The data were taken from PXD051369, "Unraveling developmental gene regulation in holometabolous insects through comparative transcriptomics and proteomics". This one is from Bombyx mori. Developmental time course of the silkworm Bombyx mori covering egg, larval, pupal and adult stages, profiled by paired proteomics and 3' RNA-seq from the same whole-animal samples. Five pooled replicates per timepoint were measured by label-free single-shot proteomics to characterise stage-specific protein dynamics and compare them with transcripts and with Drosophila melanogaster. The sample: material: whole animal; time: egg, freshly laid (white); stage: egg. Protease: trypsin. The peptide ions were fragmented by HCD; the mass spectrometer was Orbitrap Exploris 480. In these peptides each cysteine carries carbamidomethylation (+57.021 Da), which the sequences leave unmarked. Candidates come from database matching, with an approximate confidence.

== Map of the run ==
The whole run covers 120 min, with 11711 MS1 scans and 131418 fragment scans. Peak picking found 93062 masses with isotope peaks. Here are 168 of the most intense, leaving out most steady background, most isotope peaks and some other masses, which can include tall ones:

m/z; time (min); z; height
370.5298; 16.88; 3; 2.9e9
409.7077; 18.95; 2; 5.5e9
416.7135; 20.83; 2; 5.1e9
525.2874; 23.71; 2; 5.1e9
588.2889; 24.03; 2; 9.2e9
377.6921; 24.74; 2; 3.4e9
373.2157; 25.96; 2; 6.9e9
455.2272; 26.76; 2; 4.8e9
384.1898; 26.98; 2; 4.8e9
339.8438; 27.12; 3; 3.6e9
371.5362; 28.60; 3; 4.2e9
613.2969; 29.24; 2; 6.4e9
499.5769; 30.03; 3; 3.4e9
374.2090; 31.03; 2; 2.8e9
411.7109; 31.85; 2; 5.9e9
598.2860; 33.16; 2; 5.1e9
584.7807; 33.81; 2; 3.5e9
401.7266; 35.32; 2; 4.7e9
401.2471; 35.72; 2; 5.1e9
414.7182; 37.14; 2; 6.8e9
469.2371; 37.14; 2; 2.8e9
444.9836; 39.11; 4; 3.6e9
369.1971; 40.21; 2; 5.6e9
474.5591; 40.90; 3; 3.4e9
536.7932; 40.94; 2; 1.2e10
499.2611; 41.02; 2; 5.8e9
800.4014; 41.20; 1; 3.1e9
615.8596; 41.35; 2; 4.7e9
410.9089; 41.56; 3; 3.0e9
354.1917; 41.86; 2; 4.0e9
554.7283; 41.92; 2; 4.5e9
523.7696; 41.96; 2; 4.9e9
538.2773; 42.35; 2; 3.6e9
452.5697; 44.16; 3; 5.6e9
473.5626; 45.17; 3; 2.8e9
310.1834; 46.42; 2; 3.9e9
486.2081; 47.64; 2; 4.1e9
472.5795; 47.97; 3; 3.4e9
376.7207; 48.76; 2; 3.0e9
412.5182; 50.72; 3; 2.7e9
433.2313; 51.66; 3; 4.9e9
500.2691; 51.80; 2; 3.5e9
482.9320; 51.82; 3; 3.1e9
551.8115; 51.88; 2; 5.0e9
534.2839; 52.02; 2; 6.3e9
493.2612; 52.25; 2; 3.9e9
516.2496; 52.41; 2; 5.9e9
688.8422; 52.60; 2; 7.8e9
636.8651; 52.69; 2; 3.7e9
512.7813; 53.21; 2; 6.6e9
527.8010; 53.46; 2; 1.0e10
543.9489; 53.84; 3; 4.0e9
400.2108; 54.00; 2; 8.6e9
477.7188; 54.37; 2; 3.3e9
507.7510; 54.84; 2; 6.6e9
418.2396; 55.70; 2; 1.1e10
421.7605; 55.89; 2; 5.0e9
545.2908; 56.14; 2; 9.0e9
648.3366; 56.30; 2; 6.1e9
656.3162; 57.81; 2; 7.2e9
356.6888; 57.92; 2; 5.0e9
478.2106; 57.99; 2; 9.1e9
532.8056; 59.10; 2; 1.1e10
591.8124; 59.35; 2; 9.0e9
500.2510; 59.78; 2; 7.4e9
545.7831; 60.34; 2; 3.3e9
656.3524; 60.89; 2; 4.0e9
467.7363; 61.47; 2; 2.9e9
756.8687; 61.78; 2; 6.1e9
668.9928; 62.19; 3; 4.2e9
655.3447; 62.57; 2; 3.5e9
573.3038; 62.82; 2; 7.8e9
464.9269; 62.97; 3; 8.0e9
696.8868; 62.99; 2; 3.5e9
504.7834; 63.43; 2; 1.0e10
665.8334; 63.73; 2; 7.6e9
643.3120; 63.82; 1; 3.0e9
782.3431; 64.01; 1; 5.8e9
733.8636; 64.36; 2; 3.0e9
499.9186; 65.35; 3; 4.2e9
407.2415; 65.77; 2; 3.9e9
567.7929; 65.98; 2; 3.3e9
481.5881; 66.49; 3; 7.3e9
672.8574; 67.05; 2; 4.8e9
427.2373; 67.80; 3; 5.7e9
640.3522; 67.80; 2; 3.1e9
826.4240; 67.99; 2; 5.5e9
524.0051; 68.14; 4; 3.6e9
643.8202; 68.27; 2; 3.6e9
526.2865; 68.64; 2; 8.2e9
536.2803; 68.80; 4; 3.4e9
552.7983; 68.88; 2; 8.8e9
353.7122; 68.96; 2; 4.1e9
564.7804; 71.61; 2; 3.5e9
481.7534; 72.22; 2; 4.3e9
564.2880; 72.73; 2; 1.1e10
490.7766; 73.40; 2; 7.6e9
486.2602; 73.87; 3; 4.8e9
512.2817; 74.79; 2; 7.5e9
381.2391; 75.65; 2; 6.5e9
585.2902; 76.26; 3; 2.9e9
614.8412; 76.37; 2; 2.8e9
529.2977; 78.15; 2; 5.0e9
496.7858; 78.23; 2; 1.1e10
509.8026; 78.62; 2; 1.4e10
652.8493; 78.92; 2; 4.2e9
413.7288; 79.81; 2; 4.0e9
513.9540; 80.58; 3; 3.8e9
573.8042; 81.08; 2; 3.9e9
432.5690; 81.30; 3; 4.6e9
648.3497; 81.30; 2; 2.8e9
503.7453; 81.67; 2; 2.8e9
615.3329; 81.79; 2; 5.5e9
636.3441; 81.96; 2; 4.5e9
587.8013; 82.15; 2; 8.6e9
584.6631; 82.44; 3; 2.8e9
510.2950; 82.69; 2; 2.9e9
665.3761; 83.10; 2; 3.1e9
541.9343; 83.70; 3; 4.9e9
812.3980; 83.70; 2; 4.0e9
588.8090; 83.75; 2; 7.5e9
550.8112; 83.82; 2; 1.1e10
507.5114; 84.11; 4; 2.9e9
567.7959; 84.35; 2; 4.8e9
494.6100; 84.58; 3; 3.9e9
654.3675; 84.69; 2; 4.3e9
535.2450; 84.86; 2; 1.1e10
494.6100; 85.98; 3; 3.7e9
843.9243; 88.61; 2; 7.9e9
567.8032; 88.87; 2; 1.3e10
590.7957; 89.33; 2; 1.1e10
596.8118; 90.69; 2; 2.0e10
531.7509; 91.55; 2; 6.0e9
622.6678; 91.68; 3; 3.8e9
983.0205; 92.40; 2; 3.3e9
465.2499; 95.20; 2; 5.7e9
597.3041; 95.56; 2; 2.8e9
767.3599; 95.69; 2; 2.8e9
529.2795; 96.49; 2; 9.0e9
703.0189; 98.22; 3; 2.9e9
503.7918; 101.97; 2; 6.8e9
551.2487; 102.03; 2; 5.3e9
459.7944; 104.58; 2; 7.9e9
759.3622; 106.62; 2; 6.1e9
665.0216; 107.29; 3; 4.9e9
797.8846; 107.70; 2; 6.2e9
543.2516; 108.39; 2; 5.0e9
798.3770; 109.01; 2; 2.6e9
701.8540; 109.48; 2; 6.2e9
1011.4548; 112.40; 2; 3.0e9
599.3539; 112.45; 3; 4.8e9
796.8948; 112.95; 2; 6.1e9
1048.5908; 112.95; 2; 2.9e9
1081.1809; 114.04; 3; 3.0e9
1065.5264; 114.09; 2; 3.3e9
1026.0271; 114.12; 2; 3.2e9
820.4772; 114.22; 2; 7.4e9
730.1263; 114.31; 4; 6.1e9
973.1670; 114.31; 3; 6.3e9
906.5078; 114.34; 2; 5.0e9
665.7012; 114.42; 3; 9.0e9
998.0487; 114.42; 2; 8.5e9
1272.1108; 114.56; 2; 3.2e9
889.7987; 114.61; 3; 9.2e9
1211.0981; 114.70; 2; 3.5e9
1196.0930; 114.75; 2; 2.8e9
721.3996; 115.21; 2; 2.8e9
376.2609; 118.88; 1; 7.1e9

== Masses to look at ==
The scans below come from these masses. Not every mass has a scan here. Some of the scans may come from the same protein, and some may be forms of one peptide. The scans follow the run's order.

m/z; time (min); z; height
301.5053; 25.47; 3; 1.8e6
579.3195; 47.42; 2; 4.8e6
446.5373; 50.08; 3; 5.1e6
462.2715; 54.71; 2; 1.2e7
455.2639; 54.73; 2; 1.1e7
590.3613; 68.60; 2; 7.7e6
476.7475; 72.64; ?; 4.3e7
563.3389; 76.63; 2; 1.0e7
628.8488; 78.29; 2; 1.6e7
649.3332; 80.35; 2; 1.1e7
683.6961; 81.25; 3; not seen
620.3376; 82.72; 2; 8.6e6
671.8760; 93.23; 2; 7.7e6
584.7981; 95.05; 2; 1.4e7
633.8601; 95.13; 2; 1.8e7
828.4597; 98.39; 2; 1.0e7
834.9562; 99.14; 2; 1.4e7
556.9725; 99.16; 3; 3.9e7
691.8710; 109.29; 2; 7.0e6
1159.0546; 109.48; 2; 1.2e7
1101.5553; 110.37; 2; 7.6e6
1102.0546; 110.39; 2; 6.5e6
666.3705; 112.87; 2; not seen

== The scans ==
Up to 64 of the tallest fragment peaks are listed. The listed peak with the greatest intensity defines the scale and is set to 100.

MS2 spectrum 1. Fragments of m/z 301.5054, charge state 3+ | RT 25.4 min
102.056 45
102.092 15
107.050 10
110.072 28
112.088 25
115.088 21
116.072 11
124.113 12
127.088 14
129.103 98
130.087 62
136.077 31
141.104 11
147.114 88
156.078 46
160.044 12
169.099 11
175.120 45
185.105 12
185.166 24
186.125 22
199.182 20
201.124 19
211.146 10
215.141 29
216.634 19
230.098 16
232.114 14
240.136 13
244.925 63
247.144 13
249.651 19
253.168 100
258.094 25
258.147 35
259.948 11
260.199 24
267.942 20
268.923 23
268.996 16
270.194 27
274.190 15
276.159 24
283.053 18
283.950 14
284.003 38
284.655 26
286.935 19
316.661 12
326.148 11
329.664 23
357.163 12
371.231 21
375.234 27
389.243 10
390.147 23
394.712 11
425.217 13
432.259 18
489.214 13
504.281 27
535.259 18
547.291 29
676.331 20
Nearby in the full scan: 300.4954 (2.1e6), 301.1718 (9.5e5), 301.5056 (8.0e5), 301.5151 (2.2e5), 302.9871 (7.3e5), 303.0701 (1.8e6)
Call: LRPCVEK picked at isotope +1
Reliability: very high, 99%
Could also be: none in contention
From: Carboxylic ester hydrolase (A0A8R1WEH8)
Peaks accounted for: 253.17 b2-NH3, 129.10 y1-H2O, 147.11 y1, 130.09 y1-NH3, 175.12 b3-H2O(2+), 102.06 imm. E, 258.15 y2-H2O, 270.19 b2, 112.09 imm. R-NH3, 276.16 y2, 535.26 y4, 127.09 b2-NH3(2+), 357.16 int PCV, 316.66 y5(2+), 394.71 y6(2+)

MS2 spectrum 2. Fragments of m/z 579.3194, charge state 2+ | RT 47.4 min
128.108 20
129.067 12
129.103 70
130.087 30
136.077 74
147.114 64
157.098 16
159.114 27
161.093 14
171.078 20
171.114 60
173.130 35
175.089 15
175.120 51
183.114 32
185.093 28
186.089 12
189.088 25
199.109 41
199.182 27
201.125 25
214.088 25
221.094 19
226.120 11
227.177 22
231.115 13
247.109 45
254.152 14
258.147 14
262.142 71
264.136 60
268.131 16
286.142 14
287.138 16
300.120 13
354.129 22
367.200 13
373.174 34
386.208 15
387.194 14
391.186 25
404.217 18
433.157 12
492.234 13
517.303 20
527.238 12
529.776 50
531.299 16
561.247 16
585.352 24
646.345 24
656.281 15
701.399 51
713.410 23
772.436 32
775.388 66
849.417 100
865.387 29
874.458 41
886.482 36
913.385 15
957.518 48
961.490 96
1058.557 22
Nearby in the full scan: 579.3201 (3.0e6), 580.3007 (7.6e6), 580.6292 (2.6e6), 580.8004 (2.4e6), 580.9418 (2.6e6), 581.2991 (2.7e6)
Call: VTANAGLQVER
Reliability: very high, 99%
Could also be: none in contention
From: Apolipoprotein of lipid transfer particle-III (101743813, S0BC33)
Peaks accounted for: 175.12 y1, 701.40 y6, 957.52 y9, 886.48 y8, 173.13 a2, 772.44 y7, 183.11 b2-H2O, 201.13 b2, 1058.56 y10, 287.14 y2-NH3, 386.21 b4, 254.15 b3-H2O
Probable second peptide in the scan: TPSVEEIQEK (2+), giving 147.11 y1, 199.11 b2, 286.14 b3, 404.22 y3, 517.30 y4, 646.35 y5, 775.39 y6, 874.46 y7, 961.49 y8

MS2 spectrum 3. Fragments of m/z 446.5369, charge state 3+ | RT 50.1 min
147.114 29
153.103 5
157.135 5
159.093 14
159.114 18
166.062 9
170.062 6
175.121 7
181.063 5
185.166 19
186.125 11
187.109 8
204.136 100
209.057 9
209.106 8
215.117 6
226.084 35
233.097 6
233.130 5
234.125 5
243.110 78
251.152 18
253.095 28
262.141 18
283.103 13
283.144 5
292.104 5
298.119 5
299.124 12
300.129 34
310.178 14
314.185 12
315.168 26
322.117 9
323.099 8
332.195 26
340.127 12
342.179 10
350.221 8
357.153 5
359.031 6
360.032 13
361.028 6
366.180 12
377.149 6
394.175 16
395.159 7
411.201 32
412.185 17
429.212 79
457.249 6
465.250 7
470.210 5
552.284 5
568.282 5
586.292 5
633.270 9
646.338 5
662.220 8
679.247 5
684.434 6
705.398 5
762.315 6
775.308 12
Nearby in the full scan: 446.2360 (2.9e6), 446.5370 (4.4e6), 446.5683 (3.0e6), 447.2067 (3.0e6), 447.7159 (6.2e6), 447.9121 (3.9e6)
Call: KDESEYEFYK
Reliability: high, 90%
Could also be: none in contention
From: 26S proteasome regulatory subunit 6B (732870, Q1HQC6)
Peaks accounted for: 147.11 y1, 310.18 y2, 366.18 y5-H2O(2+), 457.25 y3, 586.29 y4, 568.28 y4-H2O

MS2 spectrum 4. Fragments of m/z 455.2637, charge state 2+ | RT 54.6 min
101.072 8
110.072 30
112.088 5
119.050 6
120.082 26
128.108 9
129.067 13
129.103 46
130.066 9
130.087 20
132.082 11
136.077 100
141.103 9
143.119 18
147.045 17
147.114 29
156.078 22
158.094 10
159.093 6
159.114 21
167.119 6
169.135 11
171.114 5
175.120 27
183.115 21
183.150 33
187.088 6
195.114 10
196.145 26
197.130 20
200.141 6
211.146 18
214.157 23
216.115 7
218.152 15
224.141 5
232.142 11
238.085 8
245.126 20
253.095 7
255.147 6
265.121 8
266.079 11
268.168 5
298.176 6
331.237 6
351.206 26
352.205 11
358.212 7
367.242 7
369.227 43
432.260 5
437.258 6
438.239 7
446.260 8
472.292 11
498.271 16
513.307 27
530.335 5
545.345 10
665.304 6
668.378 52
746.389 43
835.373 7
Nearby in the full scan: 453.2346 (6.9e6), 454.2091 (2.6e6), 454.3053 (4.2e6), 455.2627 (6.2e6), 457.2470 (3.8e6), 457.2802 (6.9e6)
Call: QIGIEPPR
Reliability: very high, 99%
Could also be: none in contention
From: 26S proteasome regulatory subunit 6B (732870, Q1HQC6)
Peaks accounted for: 668.38 y6, 369.23 y3, 175.12 y1, 214.16 a2, 498.27 y4, 158.09 y1-NH3, 446.26 precursor-H2O(2+), 101.07 a1, 255.15 y2-NH3, 224.14 b2-H2O, 112.09 imm. R-NH3

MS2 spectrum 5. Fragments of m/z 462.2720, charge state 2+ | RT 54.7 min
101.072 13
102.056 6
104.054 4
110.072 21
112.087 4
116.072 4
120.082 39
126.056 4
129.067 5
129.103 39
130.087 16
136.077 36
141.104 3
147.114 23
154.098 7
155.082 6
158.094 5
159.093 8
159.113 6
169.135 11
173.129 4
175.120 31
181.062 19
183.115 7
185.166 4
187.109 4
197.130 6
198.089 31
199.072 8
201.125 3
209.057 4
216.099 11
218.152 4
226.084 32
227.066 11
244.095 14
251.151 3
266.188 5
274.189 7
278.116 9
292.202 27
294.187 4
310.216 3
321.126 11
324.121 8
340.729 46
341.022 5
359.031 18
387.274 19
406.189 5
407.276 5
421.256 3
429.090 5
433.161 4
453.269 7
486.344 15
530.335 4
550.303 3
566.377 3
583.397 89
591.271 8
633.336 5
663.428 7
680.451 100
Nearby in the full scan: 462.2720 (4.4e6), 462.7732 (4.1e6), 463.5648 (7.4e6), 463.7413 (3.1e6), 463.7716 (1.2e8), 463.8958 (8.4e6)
Call: QDPPVLVR
Reliability: very high, 99%
Could also be: none in contention
From: Carboxylic ester hydrolase (A0A8R1WEH8)
Peaks accounted for: 680.45 y6, 583.40 y5, 340.73 y6(2+), 226.08 b2-H2O, 175.12 y1, 292.20 y5(2+), 387.27 y3, 486.34 y4, 244.10 b2, 101.07 a1, 227.07 b2-NH3, 169.14 int PV-CO, 216.10 a2, 324.12 b3-NH3, 274.19 y2, 453.27 precursor-H2O(2+), 663.43 y6-NH3, 197.13 int PV, 158.09 y1-NH3, 112.09 imm. R-NH3, 310.22 int PVL

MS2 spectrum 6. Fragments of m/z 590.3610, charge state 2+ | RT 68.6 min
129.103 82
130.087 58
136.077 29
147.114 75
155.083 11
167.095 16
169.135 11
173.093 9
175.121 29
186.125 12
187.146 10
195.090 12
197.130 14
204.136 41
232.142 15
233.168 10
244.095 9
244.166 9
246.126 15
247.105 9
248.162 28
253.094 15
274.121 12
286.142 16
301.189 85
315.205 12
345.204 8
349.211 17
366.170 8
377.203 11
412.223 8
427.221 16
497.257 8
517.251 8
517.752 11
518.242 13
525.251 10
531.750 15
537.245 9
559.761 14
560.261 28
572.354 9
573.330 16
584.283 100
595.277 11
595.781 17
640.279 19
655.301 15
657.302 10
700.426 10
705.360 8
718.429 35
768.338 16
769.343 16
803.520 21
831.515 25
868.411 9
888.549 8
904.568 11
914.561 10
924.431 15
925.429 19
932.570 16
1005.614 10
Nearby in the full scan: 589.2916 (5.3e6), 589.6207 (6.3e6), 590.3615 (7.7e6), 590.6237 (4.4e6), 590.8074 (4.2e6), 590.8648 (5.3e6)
Call: RLIFSTITTK
Reliability: high, 90%
Could also be: none in contention
From: 26S proteasome regulatory subunit 6B (732870, Q1HQC6)
Peaks accounted for: 129.10 y1-H2O, 147.11 y1, 130.09 y1-NH3, 718.43 b6, 248.16 y2, 831.52 b7, 803.52 a7, 349.21 y3, 932.57 b8, 904.57 a8, 700.43 b6-H2O, 914.56 b8-H2O, 1005.61 y9-H2O

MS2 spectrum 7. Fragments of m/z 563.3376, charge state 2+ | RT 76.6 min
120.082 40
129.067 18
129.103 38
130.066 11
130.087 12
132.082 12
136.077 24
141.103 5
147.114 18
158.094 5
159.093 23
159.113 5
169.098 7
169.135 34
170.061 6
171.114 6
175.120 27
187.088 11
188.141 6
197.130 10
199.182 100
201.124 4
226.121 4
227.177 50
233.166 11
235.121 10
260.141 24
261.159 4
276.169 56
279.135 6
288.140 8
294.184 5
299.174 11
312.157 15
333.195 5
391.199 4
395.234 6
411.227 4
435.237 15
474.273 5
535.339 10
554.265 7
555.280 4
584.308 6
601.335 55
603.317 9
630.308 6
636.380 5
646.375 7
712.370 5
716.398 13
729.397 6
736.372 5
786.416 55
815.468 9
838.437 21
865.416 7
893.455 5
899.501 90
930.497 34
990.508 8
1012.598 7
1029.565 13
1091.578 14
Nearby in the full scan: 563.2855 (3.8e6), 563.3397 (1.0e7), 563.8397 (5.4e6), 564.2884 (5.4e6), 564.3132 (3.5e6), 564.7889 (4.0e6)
Call: IILGQPLDTR
Reliability: very high, 99%
Could also be: none in contention
From: Apolipoprotein of lipid transfer particle-III (101743813, S0BC33)
Peaks accounted for: 199.18 a2, 899.50 y8, 276.17 y2, 786.42 y7, 601.34 y5, 227.18 b2, 175.12 y1, 299.17 int LGQ, 584.31 y5-NH3, 171.11 int LG, 729.40 y6, 158.09 y1-NH3, 712.37 y6-NH3, 391.20 y3, 226.12 int QP

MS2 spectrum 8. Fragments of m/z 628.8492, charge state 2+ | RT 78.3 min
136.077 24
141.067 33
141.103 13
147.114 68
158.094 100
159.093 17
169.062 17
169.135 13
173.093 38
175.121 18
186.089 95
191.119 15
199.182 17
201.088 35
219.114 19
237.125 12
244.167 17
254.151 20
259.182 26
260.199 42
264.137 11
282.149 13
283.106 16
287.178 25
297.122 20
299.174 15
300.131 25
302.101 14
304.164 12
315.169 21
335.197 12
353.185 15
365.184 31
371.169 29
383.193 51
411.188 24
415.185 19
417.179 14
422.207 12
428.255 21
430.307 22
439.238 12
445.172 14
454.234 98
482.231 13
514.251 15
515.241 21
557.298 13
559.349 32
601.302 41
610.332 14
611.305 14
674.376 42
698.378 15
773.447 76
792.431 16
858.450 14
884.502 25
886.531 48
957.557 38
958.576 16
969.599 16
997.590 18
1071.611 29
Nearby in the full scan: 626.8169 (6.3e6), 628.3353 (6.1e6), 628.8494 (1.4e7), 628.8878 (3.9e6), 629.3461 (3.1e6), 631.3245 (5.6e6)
Call: NANALVDEGLIK
Reliability: very high, 99%
Could also be: none in contention
From: Carboxylic ester hydrolase (A0A8R1WEH8)
Peaks accounted for: 158.09 a2, 186.09 b2, 773.45 y7, 147.11 y1, 886.53 y8, 674.38 y6, 260.20 y2, 559.35 y5, 1071.61 y10, 371.17 b4, 300.13 b3, 430.31 y4, 415.19 int DEGL, 169.06 b2-NH3, 283.11 b3-NH3, 299.17 int NAL, 302.10 int DEG

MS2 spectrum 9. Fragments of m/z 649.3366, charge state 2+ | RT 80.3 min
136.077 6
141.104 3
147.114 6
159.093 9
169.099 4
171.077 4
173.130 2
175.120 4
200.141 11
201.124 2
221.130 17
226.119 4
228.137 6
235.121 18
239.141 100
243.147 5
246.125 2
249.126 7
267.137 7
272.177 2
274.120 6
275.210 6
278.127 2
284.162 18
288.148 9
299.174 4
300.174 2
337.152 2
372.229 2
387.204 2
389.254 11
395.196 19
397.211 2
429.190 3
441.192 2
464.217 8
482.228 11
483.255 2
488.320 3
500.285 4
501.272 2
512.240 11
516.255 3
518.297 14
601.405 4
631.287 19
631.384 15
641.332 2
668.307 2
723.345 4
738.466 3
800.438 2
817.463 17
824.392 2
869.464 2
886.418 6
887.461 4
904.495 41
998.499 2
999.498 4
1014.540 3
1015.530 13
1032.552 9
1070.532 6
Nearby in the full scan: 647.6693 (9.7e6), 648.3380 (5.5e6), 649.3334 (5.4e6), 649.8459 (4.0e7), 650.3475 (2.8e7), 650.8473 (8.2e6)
Call: NIALYGTNEFR
Reliability: high, 90%
Could also be: none in contention
From: Apolipoprotein of lipid transfer particle-III (101743813, S0BC33)
Peaks accounted for: 200.14 a2, 1070.53 y9, 228.14 b2, 886.42 y7, 136.08 imm. Y, 723.35 y6, 299.17 b3, 175.12 y1, 999.50 y8

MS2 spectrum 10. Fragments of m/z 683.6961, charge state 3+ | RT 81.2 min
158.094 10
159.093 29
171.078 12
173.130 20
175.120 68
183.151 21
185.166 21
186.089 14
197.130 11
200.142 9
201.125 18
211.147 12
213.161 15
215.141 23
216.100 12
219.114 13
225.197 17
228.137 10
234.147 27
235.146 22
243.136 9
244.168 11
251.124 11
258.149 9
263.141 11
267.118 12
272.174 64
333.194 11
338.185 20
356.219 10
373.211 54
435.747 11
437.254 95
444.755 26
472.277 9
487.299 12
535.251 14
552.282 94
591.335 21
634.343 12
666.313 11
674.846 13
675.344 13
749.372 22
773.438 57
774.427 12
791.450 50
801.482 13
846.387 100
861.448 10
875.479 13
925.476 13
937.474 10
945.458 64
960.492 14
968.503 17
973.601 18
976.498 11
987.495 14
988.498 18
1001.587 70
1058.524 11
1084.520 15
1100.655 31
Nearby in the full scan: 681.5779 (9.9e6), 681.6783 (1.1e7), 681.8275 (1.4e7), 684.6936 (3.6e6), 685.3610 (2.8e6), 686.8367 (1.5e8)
Call: ISQNTRPYINIDSALESK
Reliability: high, 90%
Could also be: none in contention
From: Carboxylic ester hydrolase (A0A8R1WEH8)
Peaks accounted for: 234.15 y2, 749.37 y7, 173.13 a2, 201.13 b2, 968.50 y17(2+), 960.49 b8, 675.34 y12(2+), 634.34 y6, 976.50 y9

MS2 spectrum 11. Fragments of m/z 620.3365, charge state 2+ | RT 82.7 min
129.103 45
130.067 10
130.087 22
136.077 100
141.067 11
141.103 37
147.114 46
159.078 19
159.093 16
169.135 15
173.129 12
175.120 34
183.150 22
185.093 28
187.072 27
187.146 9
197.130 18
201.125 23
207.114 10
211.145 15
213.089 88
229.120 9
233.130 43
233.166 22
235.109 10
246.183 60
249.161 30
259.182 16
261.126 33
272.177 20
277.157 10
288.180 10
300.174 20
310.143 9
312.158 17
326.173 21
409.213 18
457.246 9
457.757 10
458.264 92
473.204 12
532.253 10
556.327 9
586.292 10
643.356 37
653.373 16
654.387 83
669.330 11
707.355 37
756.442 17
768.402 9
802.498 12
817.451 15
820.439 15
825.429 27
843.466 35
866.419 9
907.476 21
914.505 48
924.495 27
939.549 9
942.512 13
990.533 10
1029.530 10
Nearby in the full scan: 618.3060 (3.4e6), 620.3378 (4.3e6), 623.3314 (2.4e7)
Call: LPDPYPVPDVK
Reliability: very high, 99%
Could also be: none in contention
From: Apolipoprotein of lipid transfer particle-III (101743813, S0BC33)
Peaks accounted for: 136.08 imm. Y, 458.26 y4, 654.39 y6, 246.18 y2, 914.51 y8, 147.11 y1, 129.10 y1-H2O, 183.15 a2, 130.09 y1-NH3, 326.17 b3, 409.21 int PVPD, 312.16 int VPD, 817.45 y7, 211.15 b2, 473.20 int PDPY, 669.33 int PDPYPV, 457.76 y8(2+), 1029.53 y9, 586.29 b5, 457.25 int PYPV, 310.14 int PDP

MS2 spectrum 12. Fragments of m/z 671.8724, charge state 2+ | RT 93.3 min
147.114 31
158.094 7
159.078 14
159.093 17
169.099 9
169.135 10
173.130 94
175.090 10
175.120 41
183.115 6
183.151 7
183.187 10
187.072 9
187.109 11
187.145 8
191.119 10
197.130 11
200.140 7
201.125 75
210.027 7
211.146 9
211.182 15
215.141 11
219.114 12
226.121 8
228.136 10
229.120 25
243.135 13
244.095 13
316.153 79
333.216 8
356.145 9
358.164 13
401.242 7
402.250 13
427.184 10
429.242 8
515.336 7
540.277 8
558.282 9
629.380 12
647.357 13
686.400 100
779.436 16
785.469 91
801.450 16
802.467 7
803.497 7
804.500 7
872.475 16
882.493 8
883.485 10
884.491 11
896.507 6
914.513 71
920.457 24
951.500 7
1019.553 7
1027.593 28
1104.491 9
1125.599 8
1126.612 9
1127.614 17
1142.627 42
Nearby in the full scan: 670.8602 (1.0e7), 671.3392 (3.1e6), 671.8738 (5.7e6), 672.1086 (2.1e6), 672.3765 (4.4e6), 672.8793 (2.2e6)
Call: SLDLEVGNIQVR
Reliability: very high, 99%
Could also be: none in contention
From: Apolipoprotein of lipid transfer particle-III (101743813, S0BC33)
Peaks accounted for: 686.40 y6, 173.13 a2, 785.47 y7, 316.15 b3, 201.13 b2, 914.51 y8, 1142.63 y10, 175.12 y1, 1027.59 y9, 229.12 int LD, 402.25 y3, 358.16 int DLE, 243.14 int LE, 629.38 y5, 215.14 int LE-CO, 228.14 int NI, 558.28 b5, 1126.61 y10-NH3+i, 1125.60 y10-NH3, 429.24 b4, 401.24 a4, 158.09 y1-NH3, 200.14 int NI-CO, 515.34 y4, 896.51 y8-H2O, 183.12 b2-H2O

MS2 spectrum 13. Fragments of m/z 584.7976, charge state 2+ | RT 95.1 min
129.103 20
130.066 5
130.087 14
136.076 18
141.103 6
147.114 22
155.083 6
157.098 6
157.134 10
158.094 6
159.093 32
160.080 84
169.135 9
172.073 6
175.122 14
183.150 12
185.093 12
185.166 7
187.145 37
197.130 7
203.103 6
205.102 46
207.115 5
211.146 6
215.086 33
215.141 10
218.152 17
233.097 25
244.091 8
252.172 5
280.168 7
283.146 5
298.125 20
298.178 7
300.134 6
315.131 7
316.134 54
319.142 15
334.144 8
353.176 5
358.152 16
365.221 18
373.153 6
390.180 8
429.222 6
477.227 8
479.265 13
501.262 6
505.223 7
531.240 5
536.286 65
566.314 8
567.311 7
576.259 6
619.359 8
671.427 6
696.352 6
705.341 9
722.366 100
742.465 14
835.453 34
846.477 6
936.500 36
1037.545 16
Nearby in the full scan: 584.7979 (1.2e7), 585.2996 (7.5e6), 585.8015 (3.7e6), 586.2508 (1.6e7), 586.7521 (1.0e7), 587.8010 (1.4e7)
Call: MTTLWGNFAK
Reliability: very high, 99%
Could also be: none in contention
From: Carboxylic ester hydrolase (A0A8R1WEH8)
Peaks accounted for: 722.37 y6, 536.29 y5, 316.13 b3-H2O, 205.10 a2, 187.15 int TL-CO, 936.50 y8, 835.45 y7, 215.09 b2-H2O, 159.09 imm. W, 233.10 b2, 147.11 y1, 129.10 y1-H2O, 365.22 y3, 218.15 y2, 358.15 int WGN, 1037.55 y9, 319.14 int GNF, 130.09 y1-NH3, 479.27 y4, 185.09 int TT-H2O, 215.14 int TL, 705.34 y6-NH3, 334.14 b3, 390.18 int GNFA, 505.22 int WGNF, 197.13 int TL-H2O, 172.07 int GN, 203.10 int TT, 429.22 b4-H2O, 353.18 y6-NH3(2+)

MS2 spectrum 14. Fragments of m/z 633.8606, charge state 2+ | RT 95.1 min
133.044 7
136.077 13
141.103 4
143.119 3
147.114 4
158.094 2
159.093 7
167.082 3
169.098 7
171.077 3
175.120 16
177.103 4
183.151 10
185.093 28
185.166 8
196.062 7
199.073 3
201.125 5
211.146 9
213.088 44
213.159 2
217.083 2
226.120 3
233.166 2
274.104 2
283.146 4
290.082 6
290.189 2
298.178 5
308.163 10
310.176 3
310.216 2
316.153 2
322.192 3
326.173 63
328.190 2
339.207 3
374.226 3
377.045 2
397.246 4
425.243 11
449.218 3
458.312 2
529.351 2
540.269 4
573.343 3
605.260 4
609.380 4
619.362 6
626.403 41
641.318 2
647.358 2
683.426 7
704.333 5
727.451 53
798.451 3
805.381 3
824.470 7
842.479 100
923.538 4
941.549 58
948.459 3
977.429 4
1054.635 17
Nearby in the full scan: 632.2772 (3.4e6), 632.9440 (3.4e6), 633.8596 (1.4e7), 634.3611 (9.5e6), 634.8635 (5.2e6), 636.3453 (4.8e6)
Call: DPLVDTPAGLIR
Reliability: very high, 99%
Could also be: none in contention
From: Carboxylic ester hydrolase (A0A8R1WEH8)
Peaks accounted for: 842.48 y8, 326.17 b3, 941.55 y9, 727.45 y7, 213.09 b2, 626.40 y6, 185.09 a2, 1054.64 y10, 175.12 y1, 425.24 b4, 183.15 int PL-CO, 308.16 b3-H2O, 211.15 int PL, 185.17 int LV-CO, 824.47 y8-H2O, 169.10 int PA, 298.18 a3, 397.25 a4, 923.54 y9-H2O, 609.38 y6-NH3, 141.10 int PA-CO, 540.27 b5, 199.07 int DT-H2O, 339.21 int PAGL, 226.12 int PAG, 458.31 y4, 213.16 int LV, 529.35 y5, 641.32 b6, 217.08 int DT, 316.15 int VDT, 158.09 y1-NH3, 310.22 int PLV, 328.19 int LVD

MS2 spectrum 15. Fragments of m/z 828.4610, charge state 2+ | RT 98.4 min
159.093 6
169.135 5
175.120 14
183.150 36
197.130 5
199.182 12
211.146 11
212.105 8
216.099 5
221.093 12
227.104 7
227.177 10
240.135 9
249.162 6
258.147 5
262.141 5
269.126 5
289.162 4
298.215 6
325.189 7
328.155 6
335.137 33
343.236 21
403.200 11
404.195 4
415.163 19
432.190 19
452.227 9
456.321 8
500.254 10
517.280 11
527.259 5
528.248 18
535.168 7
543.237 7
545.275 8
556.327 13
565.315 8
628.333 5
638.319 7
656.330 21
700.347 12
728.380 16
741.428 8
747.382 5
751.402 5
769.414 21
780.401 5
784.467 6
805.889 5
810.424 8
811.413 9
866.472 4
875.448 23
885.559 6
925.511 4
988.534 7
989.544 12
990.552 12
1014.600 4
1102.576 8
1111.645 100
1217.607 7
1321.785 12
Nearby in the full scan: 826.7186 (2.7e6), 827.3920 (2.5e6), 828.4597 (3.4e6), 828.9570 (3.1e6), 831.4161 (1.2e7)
Call: YGNPIPETSQLLPVK
Reliability: high, 95%
Could also be: none in contention
From: Carboxylic ester hydrolase (A0A8R1WEH8)
Peaks accounted for: 1111.65 y10, 335.14 b3, 343.24 y3, 656.33 int PETSQL, 415.16 b4-NH3, 432.19 b4, 528.25 b5-NH3, 556.33 y10(2+), 1321.79 y12, 221.09 b2, 517.28 a5, 545.28 b5, 456.32 y4, 325.19 int NPI, 328.16 int PET, 269.13 int GNP, 404.20 a4, 1014.60 y9

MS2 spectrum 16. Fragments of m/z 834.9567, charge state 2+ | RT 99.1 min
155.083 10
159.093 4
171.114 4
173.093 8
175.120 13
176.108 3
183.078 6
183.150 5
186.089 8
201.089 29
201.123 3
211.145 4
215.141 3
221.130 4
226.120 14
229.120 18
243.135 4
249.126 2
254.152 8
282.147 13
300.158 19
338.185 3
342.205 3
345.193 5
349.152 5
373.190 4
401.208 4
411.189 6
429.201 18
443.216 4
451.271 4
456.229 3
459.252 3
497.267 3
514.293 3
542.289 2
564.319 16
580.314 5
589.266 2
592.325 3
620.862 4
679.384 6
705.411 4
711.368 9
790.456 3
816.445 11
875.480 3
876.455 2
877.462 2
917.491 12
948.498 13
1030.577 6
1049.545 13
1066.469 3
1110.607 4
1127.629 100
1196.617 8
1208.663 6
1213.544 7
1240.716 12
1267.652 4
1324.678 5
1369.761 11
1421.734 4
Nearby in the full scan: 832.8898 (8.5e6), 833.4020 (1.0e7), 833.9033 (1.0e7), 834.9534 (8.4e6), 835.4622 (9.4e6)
Call: EAVELPLTHVELYR
Reliability: very high, 99%
Could also be: none in contention
From: 26S proteasome regulatory subunit 6B (732870, Q1HQC6)
Peaks accounted for: 1127.63 y9, 201.09 b2, 300.16 b3, 429.20 b4, 229.12 int VE, 564.32 y9(2+), 282.15 b3-H2O, 175.12 y1, 917.49 y7, 1240.72 y10, 1369.76 y11, 816.45 y6, 173.09 a2, 183.08 b2-H2O, 679.38 y5, 1030.58 y8, 411.19 b4-H2O, 580.31 y4, 183.15 int LP-CO, 620.86 y10(2+), 171.11 int AV, 451.27 y3, 1110.61 y9-NH3, 401.21 a4, 243.14 int EL, 211.15 int LP, 459.25 y7(2+), 342.21 int VEL, 215.14 int LT, 201.12 int VE-CO, 514.29 a5, 338.19 y2, 542.29 b5

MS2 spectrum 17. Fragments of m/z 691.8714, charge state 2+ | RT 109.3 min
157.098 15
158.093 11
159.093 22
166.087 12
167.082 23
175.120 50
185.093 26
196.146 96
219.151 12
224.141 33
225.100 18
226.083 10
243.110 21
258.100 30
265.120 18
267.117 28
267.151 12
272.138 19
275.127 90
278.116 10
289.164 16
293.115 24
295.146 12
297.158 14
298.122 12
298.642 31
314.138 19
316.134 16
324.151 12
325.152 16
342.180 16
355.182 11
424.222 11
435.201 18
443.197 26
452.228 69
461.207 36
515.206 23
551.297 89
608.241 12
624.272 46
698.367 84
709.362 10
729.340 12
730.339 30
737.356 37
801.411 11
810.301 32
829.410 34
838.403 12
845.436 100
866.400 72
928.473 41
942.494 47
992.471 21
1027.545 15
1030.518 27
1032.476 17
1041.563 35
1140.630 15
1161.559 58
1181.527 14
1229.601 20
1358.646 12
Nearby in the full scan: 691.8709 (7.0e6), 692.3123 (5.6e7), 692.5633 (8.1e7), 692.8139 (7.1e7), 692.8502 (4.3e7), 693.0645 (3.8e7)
Call: QNVVLVFMNYR
Reliability: very high, 98%
Could also be: none in contention
From: Carboxylic ester hydrolase (A0A8R1WEH8)
Peaks accounted for: 452.23 y3, 175.12 y1, 942.49 y7, 1041.56 y8, 829.41 y6, 730.34 y5, 243.11 b2, 435.20 y3-NH3, 225.10 b2-H2O, 325.15 b3-NH3, 342.18 b3, 1027.55 b9-H2O, 1140.63 y9, 158.09 y1-NH3, 424.22 b4-NH3, 226.08 b2-NH3
Probable second peptide in the scan: HHWYLEPSMYESDVM[+15.9949]FFVYNR (4+), giving 275.13 b2, 289.16 y2, 461.21 b3, 551.30 y4, 624.27 b4, 698.37 y5, 737.36 b5, 845.44 y6, 866.40 b6, 992.47 y7, 1181.53 b9

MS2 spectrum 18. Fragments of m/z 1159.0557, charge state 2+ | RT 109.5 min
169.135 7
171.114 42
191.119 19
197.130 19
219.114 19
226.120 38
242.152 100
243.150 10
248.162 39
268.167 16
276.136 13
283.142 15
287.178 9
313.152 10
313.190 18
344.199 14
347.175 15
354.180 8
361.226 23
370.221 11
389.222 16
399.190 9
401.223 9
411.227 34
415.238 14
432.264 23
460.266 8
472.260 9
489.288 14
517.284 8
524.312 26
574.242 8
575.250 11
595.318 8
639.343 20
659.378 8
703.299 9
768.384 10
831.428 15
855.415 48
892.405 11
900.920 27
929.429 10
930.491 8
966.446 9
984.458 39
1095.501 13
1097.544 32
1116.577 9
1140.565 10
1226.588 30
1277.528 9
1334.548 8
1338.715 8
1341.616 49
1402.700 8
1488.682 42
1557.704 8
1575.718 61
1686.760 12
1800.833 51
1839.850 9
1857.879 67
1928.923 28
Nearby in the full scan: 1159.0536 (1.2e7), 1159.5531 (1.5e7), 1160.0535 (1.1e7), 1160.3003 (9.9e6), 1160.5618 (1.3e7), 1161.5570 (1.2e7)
Call: GLAFAGPQSFDELESEDLYTK
Reliability: very high, 99%
Could also be: none in contention
From: 26S proteasome regulatory subunit 6B (732870, Q1HQC6)
Peaks accounted for: 242.15 b3, 1575.72 y13, 1800.83 y15, 1341.62 y11, 855.42 y7, 171.11 b2, 1488.68 y12, 984.46 y8, 248.16 y2, 226.12 int PQ, 411.23 y3, 1097.54 y9, 1226.59 y10, 900.92 y15(2+), 524.31 y4, 361.23 a4, 639.34 y5, 191.12 int AF-CO, 219.11 int AF, 389.22 b4, 283.14 int GPQ, 347.18 int AFAG, 489.29 a6, 276.14 int FAG, 1686.76 y14-NH3, 575.25 int PQSFD, 892.41 y15-NH3(2+), 768.38 y6, 929.43 y16(2+), 313.15 int PQS, 966.45 y8-H2O, 1839.85 y16-H2O, 354.18 int AGPQ, 1557.70 y13-H2O, 517.28 b6

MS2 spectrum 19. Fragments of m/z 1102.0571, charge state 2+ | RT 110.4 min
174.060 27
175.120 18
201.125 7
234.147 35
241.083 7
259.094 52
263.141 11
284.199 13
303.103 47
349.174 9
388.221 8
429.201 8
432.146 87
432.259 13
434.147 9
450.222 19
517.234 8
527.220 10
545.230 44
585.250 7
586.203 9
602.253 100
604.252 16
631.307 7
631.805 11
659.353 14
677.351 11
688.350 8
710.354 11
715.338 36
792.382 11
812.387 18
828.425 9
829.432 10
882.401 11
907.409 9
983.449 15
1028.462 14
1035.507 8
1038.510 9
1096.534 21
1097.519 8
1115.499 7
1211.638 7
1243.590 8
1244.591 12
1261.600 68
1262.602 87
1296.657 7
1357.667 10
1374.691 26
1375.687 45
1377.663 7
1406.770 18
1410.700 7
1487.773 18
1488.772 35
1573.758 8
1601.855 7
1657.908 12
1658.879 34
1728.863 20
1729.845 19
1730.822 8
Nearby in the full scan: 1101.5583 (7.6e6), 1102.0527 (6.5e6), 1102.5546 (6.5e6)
Call: [+43.0058]-MEEIGIILPEKDDQVTDSK
Reliability: moderate, 70%
Could also be: anything else [very low, 30%]
From: 26S proteasome regulatory subunit 6B (732870, Q1HQC6), if the peptide is right
Peaks accounted for: 1262.60 y11+i, 1261.60 y11, 234.15 y2, 1374.69 y12, 450.22 y4, 1487.77 y13, 659.35 y6-H2O, 1244.59 y11-NH3, 631.81 y11(2+)+i, 677.35 y6, 792.38 y7, 1357.67 y12-NH3, 829.43 y15(2+), 349.17 y3, 907.41 y8, 1035.51 y9, 1243.59 y11-H2O, 631.31 y11(2+)

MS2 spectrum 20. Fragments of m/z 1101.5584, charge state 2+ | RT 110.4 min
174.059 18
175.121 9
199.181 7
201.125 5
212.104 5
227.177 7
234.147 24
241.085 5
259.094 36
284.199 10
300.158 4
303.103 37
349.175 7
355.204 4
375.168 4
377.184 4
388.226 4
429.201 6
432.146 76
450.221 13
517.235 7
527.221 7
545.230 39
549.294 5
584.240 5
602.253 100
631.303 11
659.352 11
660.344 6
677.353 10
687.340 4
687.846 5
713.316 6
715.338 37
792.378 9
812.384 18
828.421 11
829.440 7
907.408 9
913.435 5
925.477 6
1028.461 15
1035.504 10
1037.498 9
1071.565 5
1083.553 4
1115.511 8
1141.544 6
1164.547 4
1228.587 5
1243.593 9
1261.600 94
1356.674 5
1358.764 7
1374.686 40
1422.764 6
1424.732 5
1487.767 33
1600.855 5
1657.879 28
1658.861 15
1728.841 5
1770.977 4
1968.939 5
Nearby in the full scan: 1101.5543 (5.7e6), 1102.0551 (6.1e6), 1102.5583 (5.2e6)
Call: [+42.0106]-MEEIGIILPEKDDQVTDSK
Reliability: high, 90%
Could also be: none in contention
From: 26S proteasome regulatory subunit 6B (732870, Q1HQC6)
Peaks accounted for: 602.25 b5, 1261.60 y11, 432.15 b3, 1374.69 y12, 545.23 b4, 715.34 b6, 303.10 b2, 259.09 int EE, 1487.77 y13, 1657.88 y15, 234.15 y2, 174.06 b1, 450.22 y4, 631.30 y11(2+), 828.42 b7, 677.35 y6, 1035.50 y9, 284.20 int IGI, 1243.59 y11-H2O, 792.38 y7, 907.41 y8, 227.18 int II, 199.18 int II-CO, 349.18 y3, 829.44 y15(2+), 527.22 b4-H2O, 517.24 a4, 429.20 int EEIG, 713.32 int PEKDDQ, 1600.86 y14, 549.29 y5, 687.85 y12(2+), 201.13 int VT, 241.09 int EE-H2O, 1356.67 y12-H2O, 584.24 b5-H2O, 300.16 int EIG, 1164.55 y10, 687.34 a6

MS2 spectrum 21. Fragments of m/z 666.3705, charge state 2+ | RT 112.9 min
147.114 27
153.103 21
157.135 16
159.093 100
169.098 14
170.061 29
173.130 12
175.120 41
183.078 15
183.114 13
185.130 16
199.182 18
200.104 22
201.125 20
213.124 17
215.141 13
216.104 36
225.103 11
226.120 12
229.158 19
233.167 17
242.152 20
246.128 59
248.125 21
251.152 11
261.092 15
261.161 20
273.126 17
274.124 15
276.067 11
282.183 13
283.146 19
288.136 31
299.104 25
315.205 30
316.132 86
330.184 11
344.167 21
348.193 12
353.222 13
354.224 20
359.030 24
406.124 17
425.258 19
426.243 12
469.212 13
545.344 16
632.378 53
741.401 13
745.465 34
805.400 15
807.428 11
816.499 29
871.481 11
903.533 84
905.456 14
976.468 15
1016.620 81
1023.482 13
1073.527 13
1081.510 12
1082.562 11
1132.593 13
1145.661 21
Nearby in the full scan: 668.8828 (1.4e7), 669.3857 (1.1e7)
Call: WEISAISGLLSR
Reliability: very high, 99%
Could also be: none in contention
From: Apolipoprotein of lipid transfer particle-III (101743813, S0BC33)
Peaks accounted for: 159.09 imm. W, 316.13 b2, 903.53 y9, 1016.62 y10, 632.38 y6, 175.12 y1, 745.47 y7, 288.14 a2, 816.50 y8, 1145.66 y11, 545.34 y5

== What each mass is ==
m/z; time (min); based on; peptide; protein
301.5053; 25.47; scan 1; LRPCVEK picked at isotope +1; Carboxylic ester hydrolase (A0A8R1WEH8)
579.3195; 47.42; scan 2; VTANAGLQVER; Apolipoprotein of lipid transfer particle-III (S0BC33)
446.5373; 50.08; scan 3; KDESEYEFYK; 26S proteasome regulatory subunit 6B (Q1HQC6)
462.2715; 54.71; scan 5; QDPPVLVR; Carboxylic ester hydrolase (A0A8R1WEH8)
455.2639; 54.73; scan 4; QIGIEPPR; 26S proteasome regulatory subunit 6B (Q1HQC6)
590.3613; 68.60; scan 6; RLIFSTITTK; 26S proteasome regulatory subunit 6B (Q1HQC6)
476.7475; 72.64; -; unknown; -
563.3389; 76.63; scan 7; IILGQPLDTR; Apolipoprotein of lipid transfer particle-III (S0BC33)
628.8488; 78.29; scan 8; NANALVDEGLIK; Carboxylic ester hydrolase (A0A8R1WEH8)
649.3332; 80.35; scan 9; NIALYGTNEFR; Apolipoprotein of lipid transfer particle-III (S0BC33)
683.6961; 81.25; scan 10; ISQNTRPYINIDSALESK; Carboxylic ester hydrolase (A0A8R1WEH8)
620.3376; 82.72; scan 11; LPDPYPVPDVK; Apolipoprotein of lipid transfer particle-III (S0BC33)
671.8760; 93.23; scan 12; SLDLEVGNIQVR; Apolipoprotein of lipid transfer particle-III (S0BC33)
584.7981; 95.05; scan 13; MTTLWGNFAK; Carboxylic ester hydrolase (A0A8R1WEH8)
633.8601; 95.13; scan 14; DPLVDTPAGLIR; Carboxylic ester hydrolase (A0A8R1WEH8)
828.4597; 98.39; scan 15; YGNPIPETSQLLPVK; Carboxylic ester hydrolase (A0A8R1WEH8)
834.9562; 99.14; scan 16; EAVELPLTHVELYR; 26S proteasome regulatory subunit 6B (Q1HQC6)
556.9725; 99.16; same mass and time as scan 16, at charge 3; EAVELPLTHVELYR; 26S proteasome regulatory subunit 6B (Q1HQC6)
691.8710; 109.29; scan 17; QNVVLVFMNYR; Carboxylic ester hydrolase (A0A8R1WEH8)
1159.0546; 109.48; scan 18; GLAFAGPQSFDELESEDLYTK; 26S proteasome regulatory subunit 6B (Q1HQC6)
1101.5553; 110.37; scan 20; [+42.0106]-MEEIGIILPEKDDQVTDSK; 26S proteasome regulatory subunit 6B (Q1HQC6)
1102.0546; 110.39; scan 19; [+43.0058]-MEEIGIILPEKDDQVTDSK (uncertain); 26S proteasome regulatory subunit 6B (Q1HQC6), if the peptide is right
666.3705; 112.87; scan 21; WEISAISGLLSR; Apolipoprotein of lipid transfer particle-III (S0BC33)

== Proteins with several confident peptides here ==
- Scans 1, 5, 8, 10, 13, 14, 15 and 17: 8 peptides of Carboxylic ester hydrolase (A0A8R1WEH8). These scans cover residues 23-34, 142-152, 268-294, 457-481 and 485-502 of its 532 residues.
- Scans 2, 7, 9, 11, 12 and 21: 6 peptides of Apolipoprotein of lipid transfer particle-III (101743813, S0BC33). These scans cover residues 63-73, 85-95, 145-155, 312-323, 338-347 and 354-365 of its 456 residues.
- Scans 3, 4, 6, 16, 18 and 20: 6 peptides of 26S proteasome regulatory subunit 6B (732870, Q1HQC6). These scans cover residues 1-40, 176-197, 339-348 and 406-415 of its 415 residues. Scan 19 may belong here too.